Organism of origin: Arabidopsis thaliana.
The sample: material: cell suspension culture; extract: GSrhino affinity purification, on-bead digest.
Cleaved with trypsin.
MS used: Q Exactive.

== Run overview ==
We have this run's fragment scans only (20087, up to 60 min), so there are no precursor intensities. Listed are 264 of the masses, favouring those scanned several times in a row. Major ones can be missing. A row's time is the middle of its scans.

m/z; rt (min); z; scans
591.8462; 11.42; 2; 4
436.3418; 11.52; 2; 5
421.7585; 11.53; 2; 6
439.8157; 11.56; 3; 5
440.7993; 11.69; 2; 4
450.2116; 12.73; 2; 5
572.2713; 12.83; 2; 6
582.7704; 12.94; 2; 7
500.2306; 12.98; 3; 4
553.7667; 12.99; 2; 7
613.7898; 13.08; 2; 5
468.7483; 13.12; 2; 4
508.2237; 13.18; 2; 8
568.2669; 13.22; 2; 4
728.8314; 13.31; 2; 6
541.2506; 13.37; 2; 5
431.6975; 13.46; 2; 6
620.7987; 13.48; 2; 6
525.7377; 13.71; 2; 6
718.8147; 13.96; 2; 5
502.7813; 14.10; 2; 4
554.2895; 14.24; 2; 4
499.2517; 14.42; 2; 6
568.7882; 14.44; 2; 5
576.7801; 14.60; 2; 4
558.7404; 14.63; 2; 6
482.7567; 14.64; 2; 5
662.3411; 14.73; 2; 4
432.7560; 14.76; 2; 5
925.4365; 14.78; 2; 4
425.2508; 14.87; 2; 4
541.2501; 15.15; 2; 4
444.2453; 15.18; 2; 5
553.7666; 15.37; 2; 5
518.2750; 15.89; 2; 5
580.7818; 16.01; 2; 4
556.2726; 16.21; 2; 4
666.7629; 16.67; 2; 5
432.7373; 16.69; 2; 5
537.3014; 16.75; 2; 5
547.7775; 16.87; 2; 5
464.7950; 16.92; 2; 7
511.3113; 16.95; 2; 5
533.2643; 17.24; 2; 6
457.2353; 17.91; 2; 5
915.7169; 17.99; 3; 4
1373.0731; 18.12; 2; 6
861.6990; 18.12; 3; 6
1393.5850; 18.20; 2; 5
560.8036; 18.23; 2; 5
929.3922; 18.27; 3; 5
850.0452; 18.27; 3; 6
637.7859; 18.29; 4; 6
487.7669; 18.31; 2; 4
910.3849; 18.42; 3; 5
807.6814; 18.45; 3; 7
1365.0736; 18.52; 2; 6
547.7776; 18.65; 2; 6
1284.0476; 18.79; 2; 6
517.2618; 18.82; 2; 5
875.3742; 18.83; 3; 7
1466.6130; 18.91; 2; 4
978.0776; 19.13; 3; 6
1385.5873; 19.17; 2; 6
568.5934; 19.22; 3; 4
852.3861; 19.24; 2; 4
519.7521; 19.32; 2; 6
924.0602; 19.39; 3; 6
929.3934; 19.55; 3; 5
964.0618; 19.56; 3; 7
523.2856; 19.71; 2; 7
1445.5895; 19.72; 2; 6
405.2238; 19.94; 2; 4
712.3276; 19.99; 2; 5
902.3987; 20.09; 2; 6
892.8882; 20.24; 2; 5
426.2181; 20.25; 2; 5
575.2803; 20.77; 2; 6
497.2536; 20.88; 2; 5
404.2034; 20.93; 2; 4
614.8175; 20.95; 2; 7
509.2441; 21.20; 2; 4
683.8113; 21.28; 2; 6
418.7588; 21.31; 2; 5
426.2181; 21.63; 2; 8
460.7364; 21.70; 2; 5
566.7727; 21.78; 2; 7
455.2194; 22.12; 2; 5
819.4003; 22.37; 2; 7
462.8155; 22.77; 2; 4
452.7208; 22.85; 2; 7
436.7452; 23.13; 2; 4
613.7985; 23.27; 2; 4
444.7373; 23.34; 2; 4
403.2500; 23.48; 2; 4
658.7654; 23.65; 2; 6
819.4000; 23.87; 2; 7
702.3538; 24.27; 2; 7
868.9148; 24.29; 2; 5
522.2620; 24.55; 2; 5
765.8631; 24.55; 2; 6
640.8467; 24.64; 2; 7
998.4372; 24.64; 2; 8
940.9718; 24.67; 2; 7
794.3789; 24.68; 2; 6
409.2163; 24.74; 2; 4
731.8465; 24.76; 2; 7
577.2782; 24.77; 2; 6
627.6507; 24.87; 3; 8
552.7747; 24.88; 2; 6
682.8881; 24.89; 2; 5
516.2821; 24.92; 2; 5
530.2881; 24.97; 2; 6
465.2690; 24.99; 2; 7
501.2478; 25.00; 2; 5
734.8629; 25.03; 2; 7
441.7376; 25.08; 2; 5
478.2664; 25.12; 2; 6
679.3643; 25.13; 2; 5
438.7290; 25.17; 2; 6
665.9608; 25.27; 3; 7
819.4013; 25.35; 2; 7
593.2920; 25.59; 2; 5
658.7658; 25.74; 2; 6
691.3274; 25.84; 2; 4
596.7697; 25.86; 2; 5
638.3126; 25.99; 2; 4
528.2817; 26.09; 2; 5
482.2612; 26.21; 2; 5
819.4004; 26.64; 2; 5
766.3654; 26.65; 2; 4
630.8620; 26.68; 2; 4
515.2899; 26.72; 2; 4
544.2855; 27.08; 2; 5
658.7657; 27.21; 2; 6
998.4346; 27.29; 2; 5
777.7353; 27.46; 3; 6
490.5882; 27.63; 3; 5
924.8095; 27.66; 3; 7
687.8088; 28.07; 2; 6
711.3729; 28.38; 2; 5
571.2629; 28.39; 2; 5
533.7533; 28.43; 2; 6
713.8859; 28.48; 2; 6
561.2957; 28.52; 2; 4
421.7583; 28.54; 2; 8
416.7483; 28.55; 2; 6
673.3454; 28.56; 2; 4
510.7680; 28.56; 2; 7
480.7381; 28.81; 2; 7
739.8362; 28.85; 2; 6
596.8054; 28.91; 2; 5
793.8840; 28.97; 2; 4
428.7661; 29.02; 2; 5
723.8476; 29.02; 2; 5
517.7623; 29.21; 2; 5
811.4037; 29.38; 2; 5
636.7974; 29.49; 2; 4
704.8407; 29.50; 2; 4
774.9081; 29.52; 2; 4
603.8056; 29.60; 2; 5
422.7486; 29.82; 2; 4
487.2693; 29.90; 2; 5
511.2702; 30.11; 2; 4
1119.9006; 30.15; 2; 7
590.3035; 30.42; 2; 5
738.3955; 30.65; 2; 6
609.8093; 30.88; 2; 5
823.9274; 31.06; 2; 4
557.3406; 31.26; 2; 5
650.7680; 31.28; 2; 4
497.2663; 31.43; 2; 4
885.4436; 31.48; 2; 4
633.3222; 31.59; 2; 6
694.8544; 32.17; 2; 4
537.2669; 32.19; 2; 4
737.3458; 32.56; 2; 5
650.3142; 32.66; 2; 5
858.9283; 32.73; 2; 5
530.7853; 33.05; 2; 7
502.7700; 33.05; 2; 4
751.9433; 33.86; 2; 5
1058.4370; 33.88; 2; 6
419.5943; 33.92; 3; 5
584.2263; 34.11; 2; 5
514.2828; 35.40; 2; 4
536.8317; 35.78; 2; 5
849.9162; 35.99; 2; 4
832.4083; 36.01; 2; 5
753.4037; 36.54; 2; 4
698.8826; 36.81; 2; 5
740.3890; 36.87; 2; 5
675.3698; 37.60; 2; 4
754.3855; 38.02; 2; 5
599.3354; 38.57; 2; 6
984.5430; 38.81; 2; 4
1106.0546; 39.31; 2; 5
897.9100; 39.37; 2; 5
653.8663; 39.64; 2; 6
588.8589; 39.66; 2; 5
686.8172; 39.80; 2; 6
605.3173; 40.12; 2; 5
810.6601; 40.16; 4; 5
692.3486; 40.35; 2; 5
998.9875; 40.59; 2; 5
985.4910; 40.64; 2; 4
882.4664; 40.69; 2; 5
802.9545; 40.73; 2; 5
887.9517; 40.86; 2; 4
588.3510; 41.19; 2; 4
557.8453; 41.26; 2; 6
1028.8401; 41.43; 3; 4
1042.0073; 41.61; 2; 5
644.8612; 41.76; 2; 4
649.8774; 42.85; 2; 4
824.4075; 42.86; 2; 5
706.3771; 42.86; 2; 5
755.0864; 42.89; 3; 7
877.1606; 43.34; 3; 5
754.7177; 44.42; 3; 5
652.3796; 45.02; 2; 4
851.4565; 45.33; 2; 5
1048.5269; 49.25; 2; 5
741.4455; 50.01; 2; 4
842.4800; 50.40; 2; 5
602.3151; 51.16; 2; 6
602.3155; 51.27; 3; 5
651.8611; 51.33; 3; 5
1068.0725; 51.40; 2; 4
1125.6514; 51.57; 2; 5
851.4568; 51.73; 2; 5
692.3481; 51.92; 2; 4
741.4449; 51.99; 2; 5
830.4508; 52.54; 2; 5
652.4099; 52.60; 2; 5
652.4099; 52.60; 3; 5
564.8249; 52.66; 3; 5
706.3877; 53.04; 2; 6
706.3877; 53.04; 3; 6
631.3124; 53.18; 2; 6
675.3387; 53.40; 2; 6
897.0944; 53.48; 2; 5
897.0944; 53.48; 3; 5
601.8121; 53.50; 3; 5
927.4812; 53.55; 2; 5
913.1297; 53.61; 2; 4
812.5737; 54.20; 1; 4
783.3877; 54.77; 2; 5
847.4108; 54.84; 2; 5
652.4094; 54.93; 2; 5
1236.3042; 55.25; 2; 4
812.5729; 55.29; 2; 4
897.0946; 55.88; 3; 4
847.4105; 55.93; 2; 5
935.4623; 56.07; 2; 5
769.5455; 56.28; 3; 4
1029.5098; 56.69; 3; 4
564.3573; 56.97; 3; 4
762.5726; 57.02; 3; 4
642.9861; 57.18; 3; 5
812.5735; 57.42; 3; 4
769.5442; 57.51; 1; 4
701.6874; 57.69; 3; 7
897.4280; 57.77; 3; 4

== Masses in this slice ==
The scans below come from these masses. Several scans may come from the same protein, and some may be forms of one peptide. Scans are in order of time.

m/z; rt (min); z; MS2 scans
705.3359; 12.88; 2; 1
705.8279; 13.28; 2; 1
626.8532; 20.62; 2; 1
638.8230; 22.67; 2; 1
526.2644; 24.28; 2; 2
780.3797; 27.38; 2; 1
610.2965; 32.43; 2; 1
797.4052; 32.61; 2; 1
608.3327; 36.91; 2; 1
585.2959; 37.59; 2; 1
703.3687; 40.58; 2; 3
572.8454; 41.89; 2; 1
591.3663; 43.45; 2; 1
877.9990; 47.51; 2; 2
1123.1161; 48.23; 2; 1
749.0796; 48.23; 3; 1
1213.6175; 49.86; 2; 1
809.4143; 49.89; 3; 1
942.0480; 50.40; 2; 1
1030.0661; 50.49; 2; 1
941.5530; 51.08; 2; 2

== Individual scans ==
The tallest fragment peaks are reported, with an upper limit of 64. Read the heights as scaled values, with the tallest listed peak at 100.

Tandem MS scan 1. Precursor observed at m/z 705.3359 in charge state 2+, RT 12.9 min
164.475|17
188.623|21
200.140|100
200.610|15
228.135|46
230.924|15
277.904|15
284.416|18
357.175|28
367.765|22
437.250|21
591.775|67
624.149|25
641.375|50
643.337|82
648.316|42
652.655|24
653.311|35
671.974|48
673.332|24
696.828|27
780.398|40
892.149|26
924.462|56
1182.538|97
Assignments: a2 = 200.140, y11 = 1182.538, y6 = 643.337, y11²⁺ = 591.775, y9 = 924.462, b2 = 228.135, y12²⁺ = 648.316, y7 = 780.398, b3 = 357.175, precursor-NH3²⁺ = 696.828
Best match: NLEEGSHPVENGK
Posterior probability: 99%

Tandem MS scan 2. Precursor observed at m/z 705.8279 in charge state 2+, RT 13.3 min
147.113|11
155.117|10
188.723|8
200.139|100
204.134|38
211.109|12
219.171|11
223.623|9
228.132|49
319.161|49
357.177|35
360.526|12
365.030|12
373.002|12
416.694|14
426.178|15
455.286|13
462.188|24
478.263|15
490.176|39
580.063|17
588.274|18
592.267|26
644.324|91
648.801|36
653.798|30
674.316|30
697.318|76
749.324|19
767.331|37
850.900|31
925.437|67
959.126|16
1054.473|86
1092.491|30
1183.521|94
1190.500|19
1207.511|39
Against scan 1, this peptide measures about 0.98 Da heavier. Shared peaks include that scan's b2 and b3. Shifted by that mass, divided by the ion's charge: that scan's y6 to 644.324, y9 to 925.437, y11 to 1183.521, y11²⁺ to 592.267, y12²⁺ to 648.801.
Assignments: a2 = 200.139, y11 = 1183.521, y6 = 644.324, y10 = 1054.473, precursor-NH3²⁺ = 697.318, y9 = 925.437, b2 = 228.132, y3 = 319.161, b11 = 1207.511, y2 = 204.134, b7 = 767.331, y12²⁺ = 648.801, b3 = 357.177, b10 = 1092.491, y11²⁺ = 592.267, b7-H2O = 749.324, b11-NH3 = 1190.500, b2-NH3 = 211.109, y1 = 147.113
Best match: NLEEGSHPVEN[Deamidated]GK
Posterior probability: 99%

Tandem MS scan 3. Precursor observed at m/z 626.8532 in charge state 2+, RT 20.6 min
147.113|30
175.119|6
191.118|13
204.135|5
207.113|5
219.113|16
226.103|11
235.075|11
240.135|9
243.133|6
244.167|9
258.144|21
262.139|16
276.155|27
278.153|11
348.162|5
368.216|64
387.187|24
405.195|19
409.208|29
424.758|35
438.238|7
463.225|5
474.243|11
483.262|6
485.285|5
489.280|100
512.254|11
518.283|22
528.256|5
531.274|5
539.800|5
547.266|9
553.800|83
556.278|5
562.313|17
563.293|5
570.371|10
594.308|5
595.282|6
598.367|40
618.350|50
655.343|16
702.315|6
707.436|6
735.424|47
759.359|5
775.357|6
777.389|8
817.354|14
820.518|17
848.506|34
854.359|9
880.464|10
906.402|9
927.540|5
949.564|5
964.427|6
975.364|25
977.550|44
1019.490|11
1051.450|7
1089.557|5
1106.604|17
Assignments: b8²⁺ = 489.280, b9²⁺ = 553.800, b6²⁺ = 368.216, precursor-NH3²⁺ = 618.350, b6 = 735.424, b8 = 977.550, b5 = 598.367, b7²⁺ = 424.758, b7 = 848.506, y1 = 147.113, y2 = 276.155, y3-H2O = 387.187, y4 = 518.283, y2-H2O = 258.144, y3 = 405.195, a7 = 820.518, b9 = 1106.604, y5 = 655.343, a5 = 570.371, internal LE = 243.133, y8-H2O²⁺ = 483.262, b9-NH3 = 1089.557, y9-H2O²⁺ = 539.800, b4 = 485.285
Best match: RLNTIHLEEK
Posterior probability: 99%

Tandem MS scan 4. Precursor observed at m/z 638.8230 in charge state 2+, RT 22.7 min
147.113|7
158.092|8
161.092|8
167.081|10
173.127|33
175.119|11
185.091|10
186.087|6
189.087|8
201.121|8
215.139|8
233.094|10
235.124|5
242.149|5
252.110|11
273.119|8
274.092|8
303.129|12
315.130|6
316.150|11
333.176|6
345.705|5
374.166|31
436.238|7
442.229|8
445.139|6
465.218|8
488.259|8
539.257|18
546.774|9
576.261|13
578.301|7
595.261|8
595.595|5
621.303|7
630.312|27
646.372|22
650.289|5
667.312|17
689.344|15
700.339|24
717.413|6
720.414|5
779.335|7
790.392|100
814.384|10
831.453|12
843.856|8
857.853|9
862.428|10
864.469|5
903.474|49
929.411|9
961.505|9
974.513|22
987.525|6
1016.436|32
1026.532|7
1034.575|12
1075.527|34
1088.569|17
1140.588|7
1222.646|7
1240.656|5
Assignments: y7 = 790.392, y8 = 903.474, b4 = 374.166, precursor-NH3²⁺ = 630.312, y9 = 974.513, y6 = 689.344, y5 = 576.261, b3 = 303.129, y3-NH3 = 316.150, b2 = 189.087, a2 = 161.092, internal SNA = 273.119, y1 = 147.113, y3 = 333.176, internal NEA = 315.130
Best match: TSNAITLNEADK
Posterior probability: 99%

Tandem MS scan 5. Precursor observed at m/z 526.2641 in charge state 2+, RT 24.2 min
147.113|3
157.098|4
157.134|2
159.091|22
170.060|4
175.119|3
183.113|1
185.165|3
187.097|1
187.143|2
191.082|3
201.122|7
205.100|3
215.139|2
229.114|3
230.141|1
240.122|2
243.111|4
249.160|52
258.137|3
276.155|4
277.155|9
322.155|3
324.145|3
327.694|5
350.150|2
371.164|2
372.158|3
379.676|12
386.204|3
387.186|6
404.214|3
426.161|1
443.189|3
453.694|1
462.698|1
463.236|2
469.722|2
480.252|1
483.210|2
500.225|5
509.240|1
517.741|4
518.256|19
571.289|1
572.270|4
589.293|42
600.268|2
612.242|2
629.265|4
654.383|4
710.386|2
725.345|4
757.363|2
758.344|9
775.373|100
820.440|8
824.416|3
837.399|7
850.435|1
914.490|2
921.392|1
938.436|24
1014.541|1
Assignments: y6 = 775.373, a2 = 249.160, y5 = 589.293, y7 = 938.436, immonium W = 159.091, y4 = 518.256, y6-NH3²⁺ = 379.676, b2 = 277.155, y6-NH3 = 758.344, y3-NH3 = 387.186, internal WANQ = 500.225, y2 = 276.155, y5-NH3 = 572.270, internal NQ = 243.111, y3 = 404.214, y3-H2O = 386.204, internal ANQE = 443.189, internal YW-CO = 322.155, y1 = 147.113, internal YW = 350.150, y6-H2O = 757.363, b3 = 463.236, y7²⁺ = 469.722
Best match: LYWANQEK
Posterior probability: 99%

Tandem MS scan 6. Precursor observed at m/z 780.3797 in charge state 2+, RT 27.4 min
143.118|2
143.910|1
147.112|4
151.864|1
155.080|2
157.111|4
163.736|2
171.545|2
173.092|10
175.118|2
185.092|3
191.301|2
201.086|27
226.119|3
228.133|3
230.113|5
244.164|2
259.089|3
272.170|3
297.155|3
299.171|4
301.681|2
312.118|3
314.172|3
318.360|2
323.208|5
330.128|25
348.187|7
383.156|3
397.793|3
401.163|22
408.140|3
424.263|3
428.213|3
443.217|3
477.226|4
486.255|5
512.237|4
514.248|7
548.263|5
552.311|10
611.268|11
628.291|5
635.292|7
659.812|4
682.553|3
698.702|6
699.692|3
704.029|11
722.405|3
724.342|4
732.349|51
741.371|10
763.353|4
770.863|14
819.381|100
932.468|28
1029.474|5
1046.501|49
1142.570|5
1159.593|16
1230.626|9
Assignments: y8 = 819.381, y7 = 732.349, y10 = 1046.501, y9 = 932.468, b2 = 201.086, b3 = 330.128, b4 = 401.163, y11 = 1159.593, b6-NH3 = 611.268, a2 = 173.092, b7 = 741.371, y12 = 1230.626, y3 = 348.187, b5 = 514.248, y6 = 635.292, y11-NH3 = 1142.570, y10-NH3 = 1029.474, b6 = 628.291, a5 = 486.255, y5 = 548.263, b7-NH3 = 724.342, y1 = 147.112, internal ALN = 299.171, y4 = 477.226, internal EALN = 428.213, b3-H2O = 312.118, internal EAL = 314.172, internal EE = 259.089, b4-H2O = 383.156, internal LN = 228.133, internal SP = 185.092
Best match: AEEALNISPSAENSK
Posterior probability: 99%

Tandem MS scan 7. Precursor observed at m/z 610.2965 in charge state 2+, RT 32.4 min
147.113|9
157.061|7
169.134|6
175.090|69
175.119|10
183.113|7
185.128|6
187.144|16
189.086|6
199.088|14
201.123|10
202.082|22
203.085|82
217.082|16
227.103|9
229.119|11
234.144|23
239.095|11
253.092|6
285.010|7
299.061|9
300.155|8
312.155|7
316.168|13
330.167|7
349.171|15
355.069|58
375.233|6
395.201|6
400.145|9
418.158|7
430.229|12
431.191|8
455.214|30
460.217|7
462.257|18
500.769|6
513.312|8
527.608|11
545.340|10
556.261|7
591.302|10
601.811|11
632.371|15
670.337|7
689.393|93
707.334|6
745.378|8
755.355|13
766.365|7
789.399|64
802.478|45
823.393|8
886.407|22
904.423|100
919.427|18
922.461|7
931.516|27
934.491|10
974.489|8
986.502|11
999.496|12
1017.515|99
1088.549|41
Assignments: y8 = 904.423, y9 = 1017.515, b2 = 203.085, a2 = 175.090, y7 = 789.399, y10 = 1088.549, internal PELD = 455.214, y2 = 234.144, y8-H2O = 886.407, y4 = 462.257, internal DT = 217.082, y3 = 349.171, b3 = 316.168, y9-H2O = 999.496, internal LD = 229.119, internal LD-CO = 201.123, y5 = 591.302, internal PE = 227.103, y1 = 147.113, b4 = 431.191, internal ALD = 300.155, internal LDT-H2O = 312.155, internal LDT = 330.167, y6-H2O = 670.337, internal DT-CO = 189.086, internal AL = 185.128, y7²⁺ = 395.201
Best match: MALDTPELDSK
Posterior probability: 99%

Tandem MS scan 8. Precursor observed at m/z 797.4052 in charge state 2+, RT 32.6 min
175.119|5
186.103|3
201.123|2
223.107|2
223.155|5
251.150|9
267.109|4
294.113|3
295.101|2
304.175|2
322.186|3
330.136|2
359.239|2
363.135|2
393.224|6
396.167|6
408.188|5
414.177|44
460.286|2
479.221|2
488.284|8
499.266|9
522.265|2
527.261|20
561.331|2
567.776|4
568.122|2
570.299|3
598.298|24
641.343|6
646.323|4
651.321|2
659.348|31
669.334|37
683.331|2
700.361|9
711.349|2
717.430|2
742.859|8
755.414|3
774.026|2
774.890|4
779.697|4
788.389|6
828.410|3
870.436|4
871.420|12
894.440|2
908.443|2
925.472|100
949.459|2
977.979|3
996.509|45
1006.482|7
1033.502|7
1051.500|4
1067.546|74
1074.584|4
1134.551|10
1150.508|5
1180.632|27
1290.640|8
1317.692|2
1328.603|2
Assignments: y8 = 925.472, y10 = 1067.546, y9 = 996.509, b3 = 414.177, b6 = 669.334, y12²⁺ = 659.348, y11 = 1180.632, b5 = 598.298, b4 = 527.261, internal HL = 251.150, a4 = 499.266, y6 = 700.361, y4 = 488.284, internal HLAA = 393.224, a6 = 641.343, b3-H2O = 396.167, internal HL-CO = 223.155, y1 = 175.119, internal EH = 267.109, a5 = 570.299, internal HLA = 322.186, y3 = 359.239, y8-NH3 = 908.443, b6-H2O = 651.321, y12 = 1317.692, b8 = 894.440, y6-NH3 = 683.331
Best match: FEHLAAPQPDEIAR
Posterior probability: 99%

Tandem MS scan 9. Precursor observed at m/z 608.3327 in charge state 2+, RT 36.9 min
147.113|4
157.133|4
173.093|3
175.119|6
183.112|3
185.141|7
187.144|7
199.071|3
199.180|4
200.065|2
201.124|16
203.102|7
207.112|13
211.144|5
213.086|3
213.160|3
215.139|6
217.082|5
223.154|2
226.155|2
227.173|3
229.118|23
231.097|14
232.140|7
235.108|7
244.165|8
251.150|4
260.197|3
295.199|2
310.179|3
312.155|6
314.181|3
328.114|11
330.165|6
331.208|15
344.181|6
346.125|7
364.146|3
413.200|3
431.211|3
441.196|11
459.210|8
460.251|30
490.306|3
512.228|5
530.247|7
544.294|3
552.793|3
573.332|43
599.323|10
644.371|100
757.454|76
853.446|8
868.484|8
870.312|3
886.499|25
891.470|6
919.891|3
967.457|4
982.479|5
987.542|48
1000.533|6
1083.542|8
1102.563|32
Assignments: y6 = 644.371, y7 = 757.454, y9 = 987.542, y5 = 573.332, y10 = 1102.563, y4 = 460.251, y8 = 886.499, b2 = 229.118, a2 = 201.124, y3 = 331.208, internal TE = 231.097, b4-H2O = 441.196, internal DTE-H2O = 328.114, precursor-H2O²⁺ = 599.323, b4 = 459.210, y8-H2O = 868.484, internal TE-CO = 203.102, internal DTE = 346.125, y2 = 232.140, internal TEL = 344.181, b3-H2O = 312.155, b3 = 330.165, y1 = 175.119, internal DT = 217.082, a4 = 431.211, y3-NH3 = 314.181, internal TE-H2O = 213.086, internal DT-H2O = 199.071
Best match: IDTELALEVGR
Posterior probability: 99%

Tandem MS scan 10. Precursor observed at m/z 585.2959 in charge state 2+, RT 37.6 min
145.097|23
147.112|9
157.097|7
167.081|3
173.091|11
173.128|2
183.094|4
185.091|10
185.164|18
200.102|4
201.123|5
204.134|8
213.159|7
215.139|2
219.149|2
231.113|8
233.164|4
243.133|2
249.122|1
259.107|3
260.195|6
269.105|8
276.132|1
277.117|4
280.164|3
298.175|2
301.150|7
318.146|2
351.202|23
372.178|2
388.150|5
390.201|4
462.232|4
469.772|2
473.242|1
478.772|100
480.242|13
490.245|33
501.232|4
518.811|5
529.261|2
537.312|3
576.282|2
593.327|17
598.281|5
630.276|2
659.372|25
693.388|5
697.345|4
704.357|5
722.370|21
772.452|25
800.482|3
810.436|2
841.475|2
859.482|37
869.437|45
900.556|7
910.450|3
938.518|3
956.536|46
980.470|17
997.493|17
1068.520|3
Assignments: y7 = 869.437, y8-H2O²⁺ = 490.245, a2 = 145.097, y3 = 351.202, y6 = 722.370, y8-NH3 = 980.470, y8 = 997.493, y5 = 593.327, y4 = 480.242, b2 = 173.091, y1 = 147.112, y2 = 204.134, b3 = 301.150, y6-H2O = 704.357, y4-H2O = 462.232, internal FEL = 390.201, internal ELE = 372.178, precursor-H2O²⁺ = 576.282
Best match: TAQFELEFGK
Posterior probability: 99%

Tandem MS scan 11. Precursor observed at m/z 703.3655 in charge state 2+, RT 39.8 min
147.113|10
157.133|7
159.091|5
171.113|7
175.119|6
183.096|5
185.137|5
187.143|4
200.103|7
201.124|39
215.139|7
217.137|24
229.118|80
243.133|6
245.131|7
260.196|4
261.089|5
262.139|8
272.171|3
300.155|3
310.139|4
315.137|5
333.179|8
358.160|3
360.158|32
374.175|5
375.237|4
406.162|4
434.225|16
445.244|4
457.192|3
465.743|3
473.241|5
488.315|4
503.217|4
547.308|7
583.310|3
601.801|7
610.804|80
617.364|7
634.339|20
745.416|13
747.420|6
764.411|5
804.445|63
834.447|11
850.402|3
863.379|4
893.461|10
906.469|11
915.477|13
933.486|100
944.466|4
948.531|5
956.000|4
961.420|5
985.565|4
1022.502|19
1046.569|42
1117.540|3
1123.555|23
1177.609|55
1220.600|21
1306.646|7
Assignments: y9 = 933.486, b2 = 229.118, y8 = 804.445, y11 = 1177.609, y10 = 1046.569, a2 = 201.124, b3 = 360.158, internal MI-CO = 217.137, y6 = 634.339, y4 = 434.225, y9-H2O = 915.477, y1 = 147.113, y2 = 262.139, y3 = 333.179, y12 = 1306.646, internal GL = 171.113, y5 = 547.308, internal LT = 215.139, internal MI = 245.131, y7 = 747.420, internal IE = 243.133, internal EMI = 374.175, b4 = 473.241, internal EM = 261.089, internal LT-CO = 187.143, a4 = 445.244, internal EMIE = 503.217, internal IEG = 300.155
Best match: VEMIEGLSLTADK
Posterior probability: 99%
Probably mixed in: ALPTEEEFEVLK, 2+, precursor 702.87. Ions: y2 = 260.196, y7 = 893.461, y8 = 1022.502, y9 = 1123.555, y10 = 1220.600

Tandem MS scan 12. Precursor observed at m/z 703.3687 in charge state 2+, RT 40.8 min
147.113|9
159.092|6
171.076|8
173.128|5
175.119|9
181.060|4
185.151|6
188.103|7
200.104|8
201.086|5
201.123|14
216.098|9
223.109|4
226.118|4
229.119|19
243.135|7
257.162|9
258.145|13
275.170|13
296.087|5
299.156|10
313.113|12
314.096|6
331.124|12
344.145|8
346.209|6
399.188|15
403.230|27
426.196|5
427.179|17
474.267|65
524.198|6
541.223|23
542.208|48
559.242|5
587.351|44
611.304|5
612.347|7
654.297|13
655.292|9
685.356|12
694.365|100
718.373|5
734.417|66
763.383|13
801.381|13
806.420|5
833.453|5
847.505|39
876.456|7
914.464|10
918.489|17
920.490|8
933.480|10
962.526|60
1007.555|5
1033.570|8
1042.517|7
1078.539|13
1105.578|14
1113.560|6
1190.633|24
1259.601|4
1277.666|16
Assignments: precursor-H2O²⁺ = 694.365, y7 = 734.417, y5 = 474.267, y9 = 962.526, b5-NH3 = 542.208, y6 = 587.351, y8 = 847.505, y4 = 403.230, y11 = 1190.633, b5-H2O = 541.223, internal DL = 229.119, b4-NH3 = 427.179, y12 = 1277.666, internal DL-CO = 201.123, b7-H2O = 801.381, y2 = 275.170, y2-NH3 = 258.145, b3-H2O = 313.113, b3 = 331.124, b8-H2O = 914.464, y1 = 147.113, b2 = 216.098, y2-H2O = 257.162, b6-NH3 = 655.292, internal AQ = 200.104, internal DLD = 344.145, b10-H2O = 1042.517, a2 = 188.103, b11-H2O = 1113.560, y3 = 346.209, b3-NH3 = 314.096, b4-H2O = 426.196, b5 = 559.242
Best match: QSDLDLFIAGAQK
Posterior probability: 99%

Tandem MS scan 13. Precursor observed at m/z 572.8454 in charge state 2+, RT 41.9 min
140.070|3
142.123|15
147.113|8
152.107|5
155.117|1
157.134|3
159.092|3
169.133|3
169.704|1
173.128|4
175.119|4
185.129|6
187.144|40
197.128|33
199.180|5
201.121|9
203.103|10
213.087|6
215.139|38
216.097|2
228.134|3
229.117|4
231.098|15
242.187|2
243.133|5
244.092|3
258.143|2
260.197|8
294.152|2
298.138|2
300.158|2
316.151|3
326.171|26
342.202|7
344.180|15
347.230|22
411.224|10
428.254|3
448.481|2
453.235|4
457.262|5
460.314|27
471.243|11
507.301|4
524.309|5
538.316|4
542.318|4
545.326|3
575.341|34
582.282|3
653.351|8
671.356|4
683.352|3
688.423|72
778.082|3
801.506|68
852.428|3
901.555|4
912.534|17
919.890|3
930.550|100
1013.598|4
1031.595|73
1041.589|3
Assignments: y8 = 930.550, y9 = 1031.595, y6 = 688.423, y7 = 801.506, a2 = 187.144, b2 = 215.139, y5 = 575.341, b2-H2O = 197.128, y4 = 460.314, b3-H2O = 326.171, y3 = 347.230, y8-H2O = 912.534, b3 = 344.180, internal TE = 231.098, internal EIID = 471.243, internal TE-CO = 203.103, internal LS = 201.121, y1 = 147.113, y2 = 260.197, internal IID = 342.202, internal TE-H2O = 213.087, internal EI = 243.133, b4 = 457.262, y9-H2O²⁺ = 507.301, internal LS-CO = 173.128, internal ID = 229.117, internal DLS = 316.151, internal DLS-H2O = 298.138, y2-H2O = 242.187
Best match: ITEIIDLSIK
Posterior probability: 99%

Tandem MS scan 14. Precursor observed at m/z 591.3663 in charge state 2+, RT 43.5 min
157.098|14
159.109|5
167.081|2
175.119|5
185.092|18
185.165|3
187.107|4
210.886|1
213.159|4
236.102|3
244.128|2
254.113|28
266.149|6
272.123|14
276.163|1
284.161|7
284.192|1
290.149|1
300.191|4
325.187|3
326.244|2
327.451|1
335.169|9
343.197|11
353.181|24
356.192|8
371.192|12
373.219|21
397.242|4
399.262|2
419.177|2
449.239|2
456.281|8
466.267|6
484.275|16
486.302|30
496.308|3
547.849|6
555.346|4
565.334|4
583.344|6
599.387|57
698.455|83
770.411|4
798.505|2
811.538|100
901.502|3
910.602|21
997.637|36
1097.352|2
Assignments: y7 = 811.538, y6 = 698.455, y5 = 599.387, y9 = 997.637, y4 = 486.302, b3-H2O = 254.113, b4-H2O = 353.181, y3 = 373.219, y8 = 910.602, b2 = 185.092, b5 = 484.275, b3 = 272.123, a2 = 157.098, b4 = 371.192, a4 = 343.197, y3-NH3 = 356.192, a5 = 456.281, internal PSV = 284.161, b6 = 583.344, y10²⁺ = 547.849, internal PSV-H2O = 266.149, b5-H2O = 466.267, y1 = 175.119, internal SVL = 300.191, b6-H2O = 565.334, internal VL = 213.159, internal PSVL = 397.242, internal SV = 187.107, a6 = 555.346, internal VL-CO = 185.165, internal PSVLV = 496.308, b2-H2O = 167.081, a3 = 244.128, internal LVL = 326.244, internal SVLV = 399.262, y2 = 276.163
Best match: SPSVLVLLPTR
Posterior probability: 99%

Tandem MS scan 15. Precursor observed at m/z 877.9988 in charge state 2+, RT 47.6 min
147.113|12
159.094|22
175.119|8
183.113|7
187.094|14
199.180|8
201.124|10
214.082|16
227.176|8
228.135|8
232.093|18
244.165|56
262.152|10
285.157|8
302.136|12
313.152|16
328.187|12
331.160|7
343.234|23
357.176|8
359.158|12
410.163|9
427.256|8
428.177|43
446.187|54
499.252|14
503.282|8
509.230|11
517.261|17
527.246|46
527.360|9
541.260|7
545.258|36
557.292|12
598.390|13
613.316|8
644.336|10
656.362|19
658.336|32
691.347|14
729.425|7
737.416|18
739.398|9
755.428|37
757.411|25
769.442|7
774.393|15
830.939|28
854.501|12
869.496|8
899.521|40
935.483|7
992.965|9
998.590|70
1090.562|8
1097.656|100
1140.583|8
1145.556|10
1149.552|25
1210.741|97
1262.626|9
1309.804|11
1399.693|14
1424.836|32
Assignments: y11 = 1097.656, y12 = 1210.741, y10 = 998.590, y2 = 244.165, b5 = 446.187, b6-H2O = 527.246, b5-H2O = 428.177, y9 = 899.521, b6 = 545.258, b7 = 658.336, y14 = 1424.836, b8 = 757.411, y3 = 343.234, b3 = 232.093, a6 = 517.261, b3-H2O = 214.082, b4-H2O = 313.152, y6 = 598.390, y1 = 147.113, internal SVD = 302.136, internal DVI = 328.187, internal GSVD = 359.158, y13 = 1309.804, b8-H2O = 739.398, y5 = 527.360, internal VDVI = 427.256, b4 = 331.160
Best match: SGSVDVIVVDSVAALVPK
Posterior probability: 99%

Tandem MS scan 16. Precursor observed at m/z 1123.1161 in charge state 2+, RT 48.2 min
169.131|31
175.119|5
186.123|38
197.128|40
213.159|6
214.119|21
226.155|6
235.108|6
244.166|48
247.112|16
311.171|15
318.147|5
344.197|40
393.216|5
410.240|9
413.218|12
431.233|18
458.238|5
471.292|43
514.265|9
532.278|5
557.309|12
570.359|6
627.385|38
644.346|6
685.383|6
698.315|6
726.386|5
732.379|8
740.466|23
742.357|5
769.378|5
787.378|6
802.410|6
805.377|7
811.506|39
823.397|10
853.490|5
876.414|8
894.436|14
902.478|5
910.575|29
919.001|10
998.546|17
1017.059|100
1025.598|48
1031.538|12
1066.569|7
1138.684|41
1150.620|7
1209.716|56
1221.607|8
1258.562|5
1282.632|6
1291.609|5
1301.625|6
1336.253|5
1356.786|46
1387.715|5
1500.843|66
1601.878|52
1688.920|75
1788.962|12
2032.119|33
Assignments: y18 = 1688.920, y16 = 1500.843, y13 = 1209.716, y17 = 1601.878, y2 = 244.166, y11 = 1025.598, y14 = 1356.786, y5 = 471.292, y12 = 1138.684, internal PVF = 344.197, internal VP = 197.128, y9 = 811.506, y7 = 627.385, a2 = 186.123, y21 = 2032.119, y10 = 910.575, y8 = 740.466, b2 = 214.119, b3 = 311.171, b5 = 557.309, b4 = 410.240, y6 = 570.359, b6 = 644.346, y2-H2O = 226.155, b8 = 802.410, internal FS = 235.108, b4-NH3 = 393.216, internal PVFST = 532.278
Best match: NVPVFSTGSFALDVALGVGGLPK
Posterior probability: 99%

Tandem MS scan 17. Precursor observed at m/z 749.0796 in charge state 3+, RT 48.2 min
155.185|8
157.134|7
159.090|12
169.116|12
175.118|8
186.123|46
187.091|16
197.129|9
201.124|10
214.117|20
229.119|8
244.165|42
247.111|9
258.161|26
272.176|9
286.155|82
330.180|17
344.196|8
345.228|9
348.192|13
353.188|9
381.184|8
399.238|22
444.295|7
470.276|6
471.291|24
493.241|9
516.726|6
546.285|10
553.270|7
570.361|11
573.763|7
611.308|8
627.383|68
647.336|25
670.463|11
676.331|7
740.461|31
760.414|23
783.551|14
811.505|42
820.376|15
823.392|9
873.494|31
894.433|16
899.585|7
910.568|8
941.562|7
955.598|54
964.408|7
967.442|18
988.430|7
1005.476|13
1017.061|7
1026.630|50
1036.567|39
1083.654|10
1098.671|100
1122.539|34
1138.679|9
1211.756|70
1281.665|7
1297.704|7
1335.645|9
Same neutral mass as scan 16, in a different charge state and at about the same time. Recurring here: that scan's y2, y5, y6, y7, y8, y9, y10 and y12.
Assignments: y7 = 627.383, a2 = 186.123, y2 = 244.165, y9 = 811.505, y8 = 740.461, y5 = 471.291, b2 = 214.117, y6 = 570.361, b13 = 1335.645, y12 = 1138.679, internal PVF = 344.196, y10 = 910.568
Best match: NVPVFSTGSFALDVALGVGGLPK
Posterior probability: 90%
Probably mixed in: VWIAAGDIILVGLR, 2+, precursor 748.45. Ions: y1 = 175.118, b2 = 286.155, b3 = 399.238, b4 = 470.276, y6 = 670.463, y10 = 1026.630

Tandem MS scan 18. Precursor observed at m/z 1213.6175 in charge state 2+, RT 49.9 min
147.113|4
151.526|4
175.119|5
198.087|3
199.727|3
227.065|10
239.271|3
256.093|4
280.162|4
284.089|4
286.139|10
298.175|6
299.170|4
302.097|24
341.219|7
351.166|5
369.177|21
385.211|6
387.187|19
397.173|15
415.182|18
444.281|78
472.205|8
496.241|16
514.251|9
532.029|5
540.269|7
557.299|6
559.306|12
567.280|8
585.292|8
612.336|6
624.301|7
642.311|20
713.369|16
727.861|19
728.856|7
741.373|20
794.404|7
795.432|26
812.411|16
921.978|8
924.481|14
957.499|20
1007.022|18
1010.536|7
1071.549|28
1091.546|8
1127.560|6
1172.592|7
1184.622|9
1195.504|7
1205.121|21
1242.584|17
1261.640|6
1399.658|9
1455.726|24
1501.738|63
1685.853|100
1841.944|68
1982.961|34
Assignments: y15 = 1685.853, y4 = 444.281, y17 = 1841.944, y13 = 1501.738, b19 = 1982.961, y9 = 1071.549, y7 = 795.432, b3 = 302.097, precursor-NH3²⁺ = 1205.121, b7 = 642.311, b8 = 741.373, a4 = 387.187, b4 = 415.182, b13 = 1242.584, b5-H2O = 496.241, b9 = 812.411, b4-H2O = 397.173, y8 = 924.481, y5 = 559.306, b2-H2O = 227.065, internal DGI = 286.139, b5 = 514.251, y10 = 1184.622, b6-H2O = 567.280, b6 = 585.292, b9-H2O = 794.404, internal GIVA = 341.219, b7-H2O = 624.301, internal DGIV = 385.211, internal PSL = 298.175, internal AGVA = 299.170, y1 = 147.113, b3-H2O = 284.089
Best match: EDGIVAGVALADMIFEHVDPSLK
Posterior probability: 99%

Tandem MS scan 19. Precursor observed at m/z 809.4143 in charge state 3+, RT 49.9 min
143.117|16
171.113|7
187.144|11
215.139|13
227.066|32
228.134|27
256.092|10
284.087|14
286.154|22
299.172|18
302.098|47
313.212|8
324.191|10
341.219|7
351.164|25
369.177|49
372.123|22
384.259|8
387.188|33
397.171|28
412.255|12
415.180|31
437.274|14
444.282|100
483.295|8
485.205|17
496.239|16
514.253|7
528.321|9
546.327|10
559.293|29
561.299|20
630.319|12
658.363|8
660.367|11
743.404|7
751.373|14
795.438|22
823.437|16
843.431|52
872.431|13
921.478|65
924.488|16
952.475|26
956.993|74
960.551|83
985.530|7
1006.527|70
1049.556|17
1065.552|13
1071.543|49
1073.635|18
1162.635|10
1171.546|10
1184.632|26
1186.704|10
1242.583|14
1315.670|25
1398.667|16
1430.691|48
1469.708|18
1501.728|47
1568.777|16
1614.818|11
The same neutral mass as scan 18, in a different charge state and at about the same time. The peaks in common include that scan's b5, b13, y4, y7, y8, y9, y10 and y13.
Assignments: y4 = 444.282, y18²⁺ = 956.993, y19²⁺ = 1006.527, y17²⁺ = 921.478, y15²⁺ = 843.431, y9 = 1071.543, y12 = 1430.691, y13 = 1501.728, b3 = 302.098, a4 = 387.188, b2-H2O = 227.066, b4 = 415.180, b4-H2O = 397.171, internal VAG = 228.134, y10 = 1184.632, y11 = 1315.670, y7 = 795.438, internal AGVA = 299.172, y8 = 924.488, internal GI-CO = 143.117, b5-H2O = 496.239, y13²⁺ = 751.373, b13 = 1242.583, b3-H2O = 284.087, y14 = 1614.818, internal GIVA = 341.219, internal GI = 171.113, b5 = 514.253
Best match: EDGIVAGVALADMIFEHVDPSLK
Posterior probability: 99%

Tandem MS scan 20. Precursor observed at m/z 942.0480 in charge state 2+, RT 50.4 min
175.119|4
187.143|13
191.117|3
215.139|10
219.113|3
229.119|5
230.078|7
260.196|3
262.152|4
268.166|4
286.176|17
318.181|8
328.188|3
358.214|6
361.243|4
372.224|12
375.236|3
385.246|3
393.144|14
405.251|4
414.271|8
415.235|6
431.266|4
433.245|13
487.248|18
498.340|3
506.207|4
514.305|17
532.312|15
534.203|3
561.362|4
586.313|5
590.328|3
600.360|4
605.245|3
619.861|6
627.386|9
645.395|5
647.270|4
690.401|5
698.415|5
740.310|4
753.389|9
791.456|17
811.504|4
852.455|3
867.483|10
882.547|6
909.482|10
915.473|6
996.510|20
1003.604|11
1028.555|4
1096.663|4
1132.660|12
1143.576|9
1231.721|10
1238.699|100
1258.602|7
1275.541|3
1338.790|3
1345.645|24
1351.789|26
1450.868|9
Assignments: y12 = 1238.699, y13 = 1351.789, y5 = 487.248, b3 = 286.176, b5-H2O = 514.305, b5 = 532.312, a2 = 187.143, b4 = 433.245, y4 = 372.224, b2 = 215.139, y14 = 1450.868, b6-H2O = 627.386, internal AFV = 318.181, y12²⁺ = 619.861, y9 = 915.473, b4-H2O = 415.235, b6 = 645.395, y6 = 586.313, y10 = 1028.555, b3-H2O = 268.166, internal LAFV = 431.266, a4 = 405.251, internal AF-CO = 191.117, internal AF = 219.113, internal LVN[Deamidated] = 328.188
Best match: TLAFVLPILESLVN[Deamidated]GPAK
Posterior probability: 99%

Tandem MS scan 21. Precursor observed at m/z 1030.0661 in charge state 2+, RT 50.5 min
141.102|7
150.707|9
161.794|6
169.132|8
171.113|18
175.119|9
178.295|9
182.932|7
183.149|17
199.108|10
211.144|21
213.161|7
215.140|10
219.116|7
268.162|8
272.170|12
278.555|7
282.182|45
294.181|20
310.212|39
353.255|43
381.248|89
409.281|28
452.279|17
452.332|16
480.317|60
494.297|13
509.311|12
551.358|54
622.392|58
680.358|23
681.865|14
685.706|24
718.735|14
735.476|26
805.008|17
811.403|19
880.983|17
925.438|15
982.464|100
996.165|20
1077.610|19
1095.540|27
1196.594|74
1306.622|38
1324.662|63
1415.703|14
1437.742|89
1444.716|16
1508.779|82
Assignments: y9 = 982.464, y13 = 1437.742, b4 = 381.248, y14 = 1508.779, y11 = 1196.594, y12 = 1324.662, b5 = 480.317, b7 = 622.392, b6 = 551.358, b3 = 282.182, a4 = 353.255, internal PLV = 310.212, internal PLVV = 409.281, y10 = 1095.540, b8 = 735.476, y6 = 680.358, internal PL = 211.144, y2 = 294.181, y7 = 811.403, internal VA = 171.113, internal PL-CO = 183.149, y8 = 925.438, y4 = 494.297, internal TL = 215.140, internal LV = 213.161, a2 = 141.102
Best match: APLVVAAIQTLGNMGESLFK
Posterior probability: 99%

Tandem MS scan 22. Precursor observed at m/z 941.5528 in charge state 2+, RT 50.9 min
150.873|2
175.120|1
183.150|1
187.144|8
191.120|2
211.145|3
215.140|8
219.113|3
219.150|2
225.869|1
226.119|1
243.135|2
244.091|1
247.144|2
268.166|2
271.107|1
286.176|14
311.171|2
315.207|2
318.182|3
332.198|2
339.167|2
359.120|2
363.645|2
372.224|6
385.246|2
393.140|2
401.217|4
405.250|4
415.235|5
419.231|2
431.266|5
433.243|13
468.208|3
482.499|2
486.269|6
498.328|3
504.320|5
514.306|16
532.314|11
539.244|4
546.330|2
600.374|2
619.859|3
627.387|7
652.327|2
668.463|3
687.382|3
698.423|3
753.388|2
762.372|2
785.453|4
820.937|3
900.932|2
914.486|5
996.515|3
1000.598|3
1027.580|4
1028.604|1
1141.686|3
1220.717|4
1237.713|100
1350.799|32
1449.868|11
Against scan 20, this peptide measures about 0.99 Da lighter. The peaks in common include scan 20's b2, b3, b4, b5 and y4. Shifted by that mass: scan 20's y5 to 486.269, y9 to 914.486, y10 to 1027.580, y12 to 1237.713, y13 to 1350.799.
Assignments: y12 = 1237.713, y13 = 1350.799, b5-H2O = 514.306, b3 = 286.176, b4 = 433.243, y14 = 1449.868, b5 = 532.314, b2 = 215.140, a2 = 187.144, b6-H2O = 627.387, y5 = 486.269, y4 = 372.224, y9 = 914.486, a5 = 504.320, b4-H2O = 415.235, internal LAFV = 431.266, a4 = 405.250, y10 = 1027.580, y8 = 785.453, internal AFV = 318.182, internal AF = 219.113, internal LP = 211.145, y7 = 698.423, internal FV-CO = 219.150, b3-H2O = 268.166, internal LAF = 332.198, internal AF-CO = 191.120, internal FV = 247.144, internal LE = 243.135, internal LP-CO = 183.150, internal GPA = 226.119
Best match: TLAFVLPILESLVNGPAK
Posterior probability: 99%

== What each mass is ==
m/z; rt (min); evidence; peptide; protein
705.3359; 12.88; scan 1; NLEEGSHPVENGK; BIG3
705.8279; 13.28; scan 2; NLEEGSHPVEN[Deamidated]GK; BIG3
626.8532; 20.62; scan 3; RLNTIHLEEK; At2g20760
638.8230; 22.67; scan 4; TSNAITLNEADK; CRWN3
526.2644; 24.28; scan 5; LYWANQEK; At2g20760
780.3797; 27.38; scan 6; AEEALNISPSAENSK; CRWN3
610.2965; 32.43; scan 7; MALDTPELDSK; RH7
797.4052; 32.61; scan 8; FEHLAAPQPDEIAR; RH7
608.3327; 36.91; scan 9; IDTELALEVGR; QPT
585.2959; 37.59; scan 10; TAQFELEFGK; At2g19490
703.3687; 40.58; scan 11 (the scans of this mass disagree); VEMIEGLSLTADK; RH7
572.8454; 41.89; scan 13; ITEIIDLSIK; At2g19490
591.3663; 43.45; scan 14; SPSVLVLLPTR; RH7
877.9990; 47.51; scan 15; SGSVDVIVVDSVAALVPK; At2g19490 (or a close relative)
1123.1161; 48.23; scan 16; NVPVFSTGSFALDVALGVGGLPK; At2g19490 (or a close relative)
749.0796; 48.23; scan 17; NVPVFSTGSFALDVALGVGGLPK; At2g19490 (or a close relative)
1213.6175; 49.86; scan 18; EDGIVAGVALADMIFEHVDPSLK; QPT
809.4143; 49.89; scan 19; EDGIVAGVALADMIFEHVDPSLK; QPT
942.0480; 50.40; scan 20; TLAFVLPILESLVN[Deamidated]GPAK; RH7
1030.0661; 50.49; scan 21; APLVVAAIQTLGNMGESLFK; BIG3
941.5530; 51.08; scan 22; TLAFVLPILESLVNGPAK; RH7

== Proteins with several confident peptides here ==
- Scans 1, 2 and 21: 2 peptides of Brefeldin A-inhibited guanine nucleotide-exchange protein 3 (BIG3, Q9LPC5). These scans cover residues 563-575 and 1687-1706 of its 1750 residues.
- Scans 3 and 5: 2 peptides of Clathrin light chain 1 (At2g20760, Q9SKU1). These scans cover residues 116-125 and 168-175 of its 338 residues.
- Scans 4 and 6: 2 peptides of Protein CROWDED NUCLEI 3 (CRWN3, Q9CA42). These scans cover residues 114-125 and 757-771 of its 1085 residues.
- Scans 7, 8, 11, 12, 14, 20 and 22: 6 peptides of DEAD-box ATP-dependent RNA helicase 7 (RH7, Q39189). These scans cover residues 19-29, 147-164, 174-184, 468-481, 576-588 and 597-609 of its 671 residues.
- Scans 9, 18 and 19: 2 peptides of Nicotinate-nucleotide pyrophosphorylase [carboxylating], chloroplastic (QPT, Q9ZU32). These scans cover residues 85-107 and 333-343 of its 348 residues.
- Scans 10, 13, 15, 16 and 17: 4 peptides of DNA repair protein recA homolog 3, mitochondrial (At2g19490, Q9ZUP2). These scans cover residues 89-111, 188-205, 313-322 and 327-336 of its 430 residues. 2 of the peptides could also come from a close relative.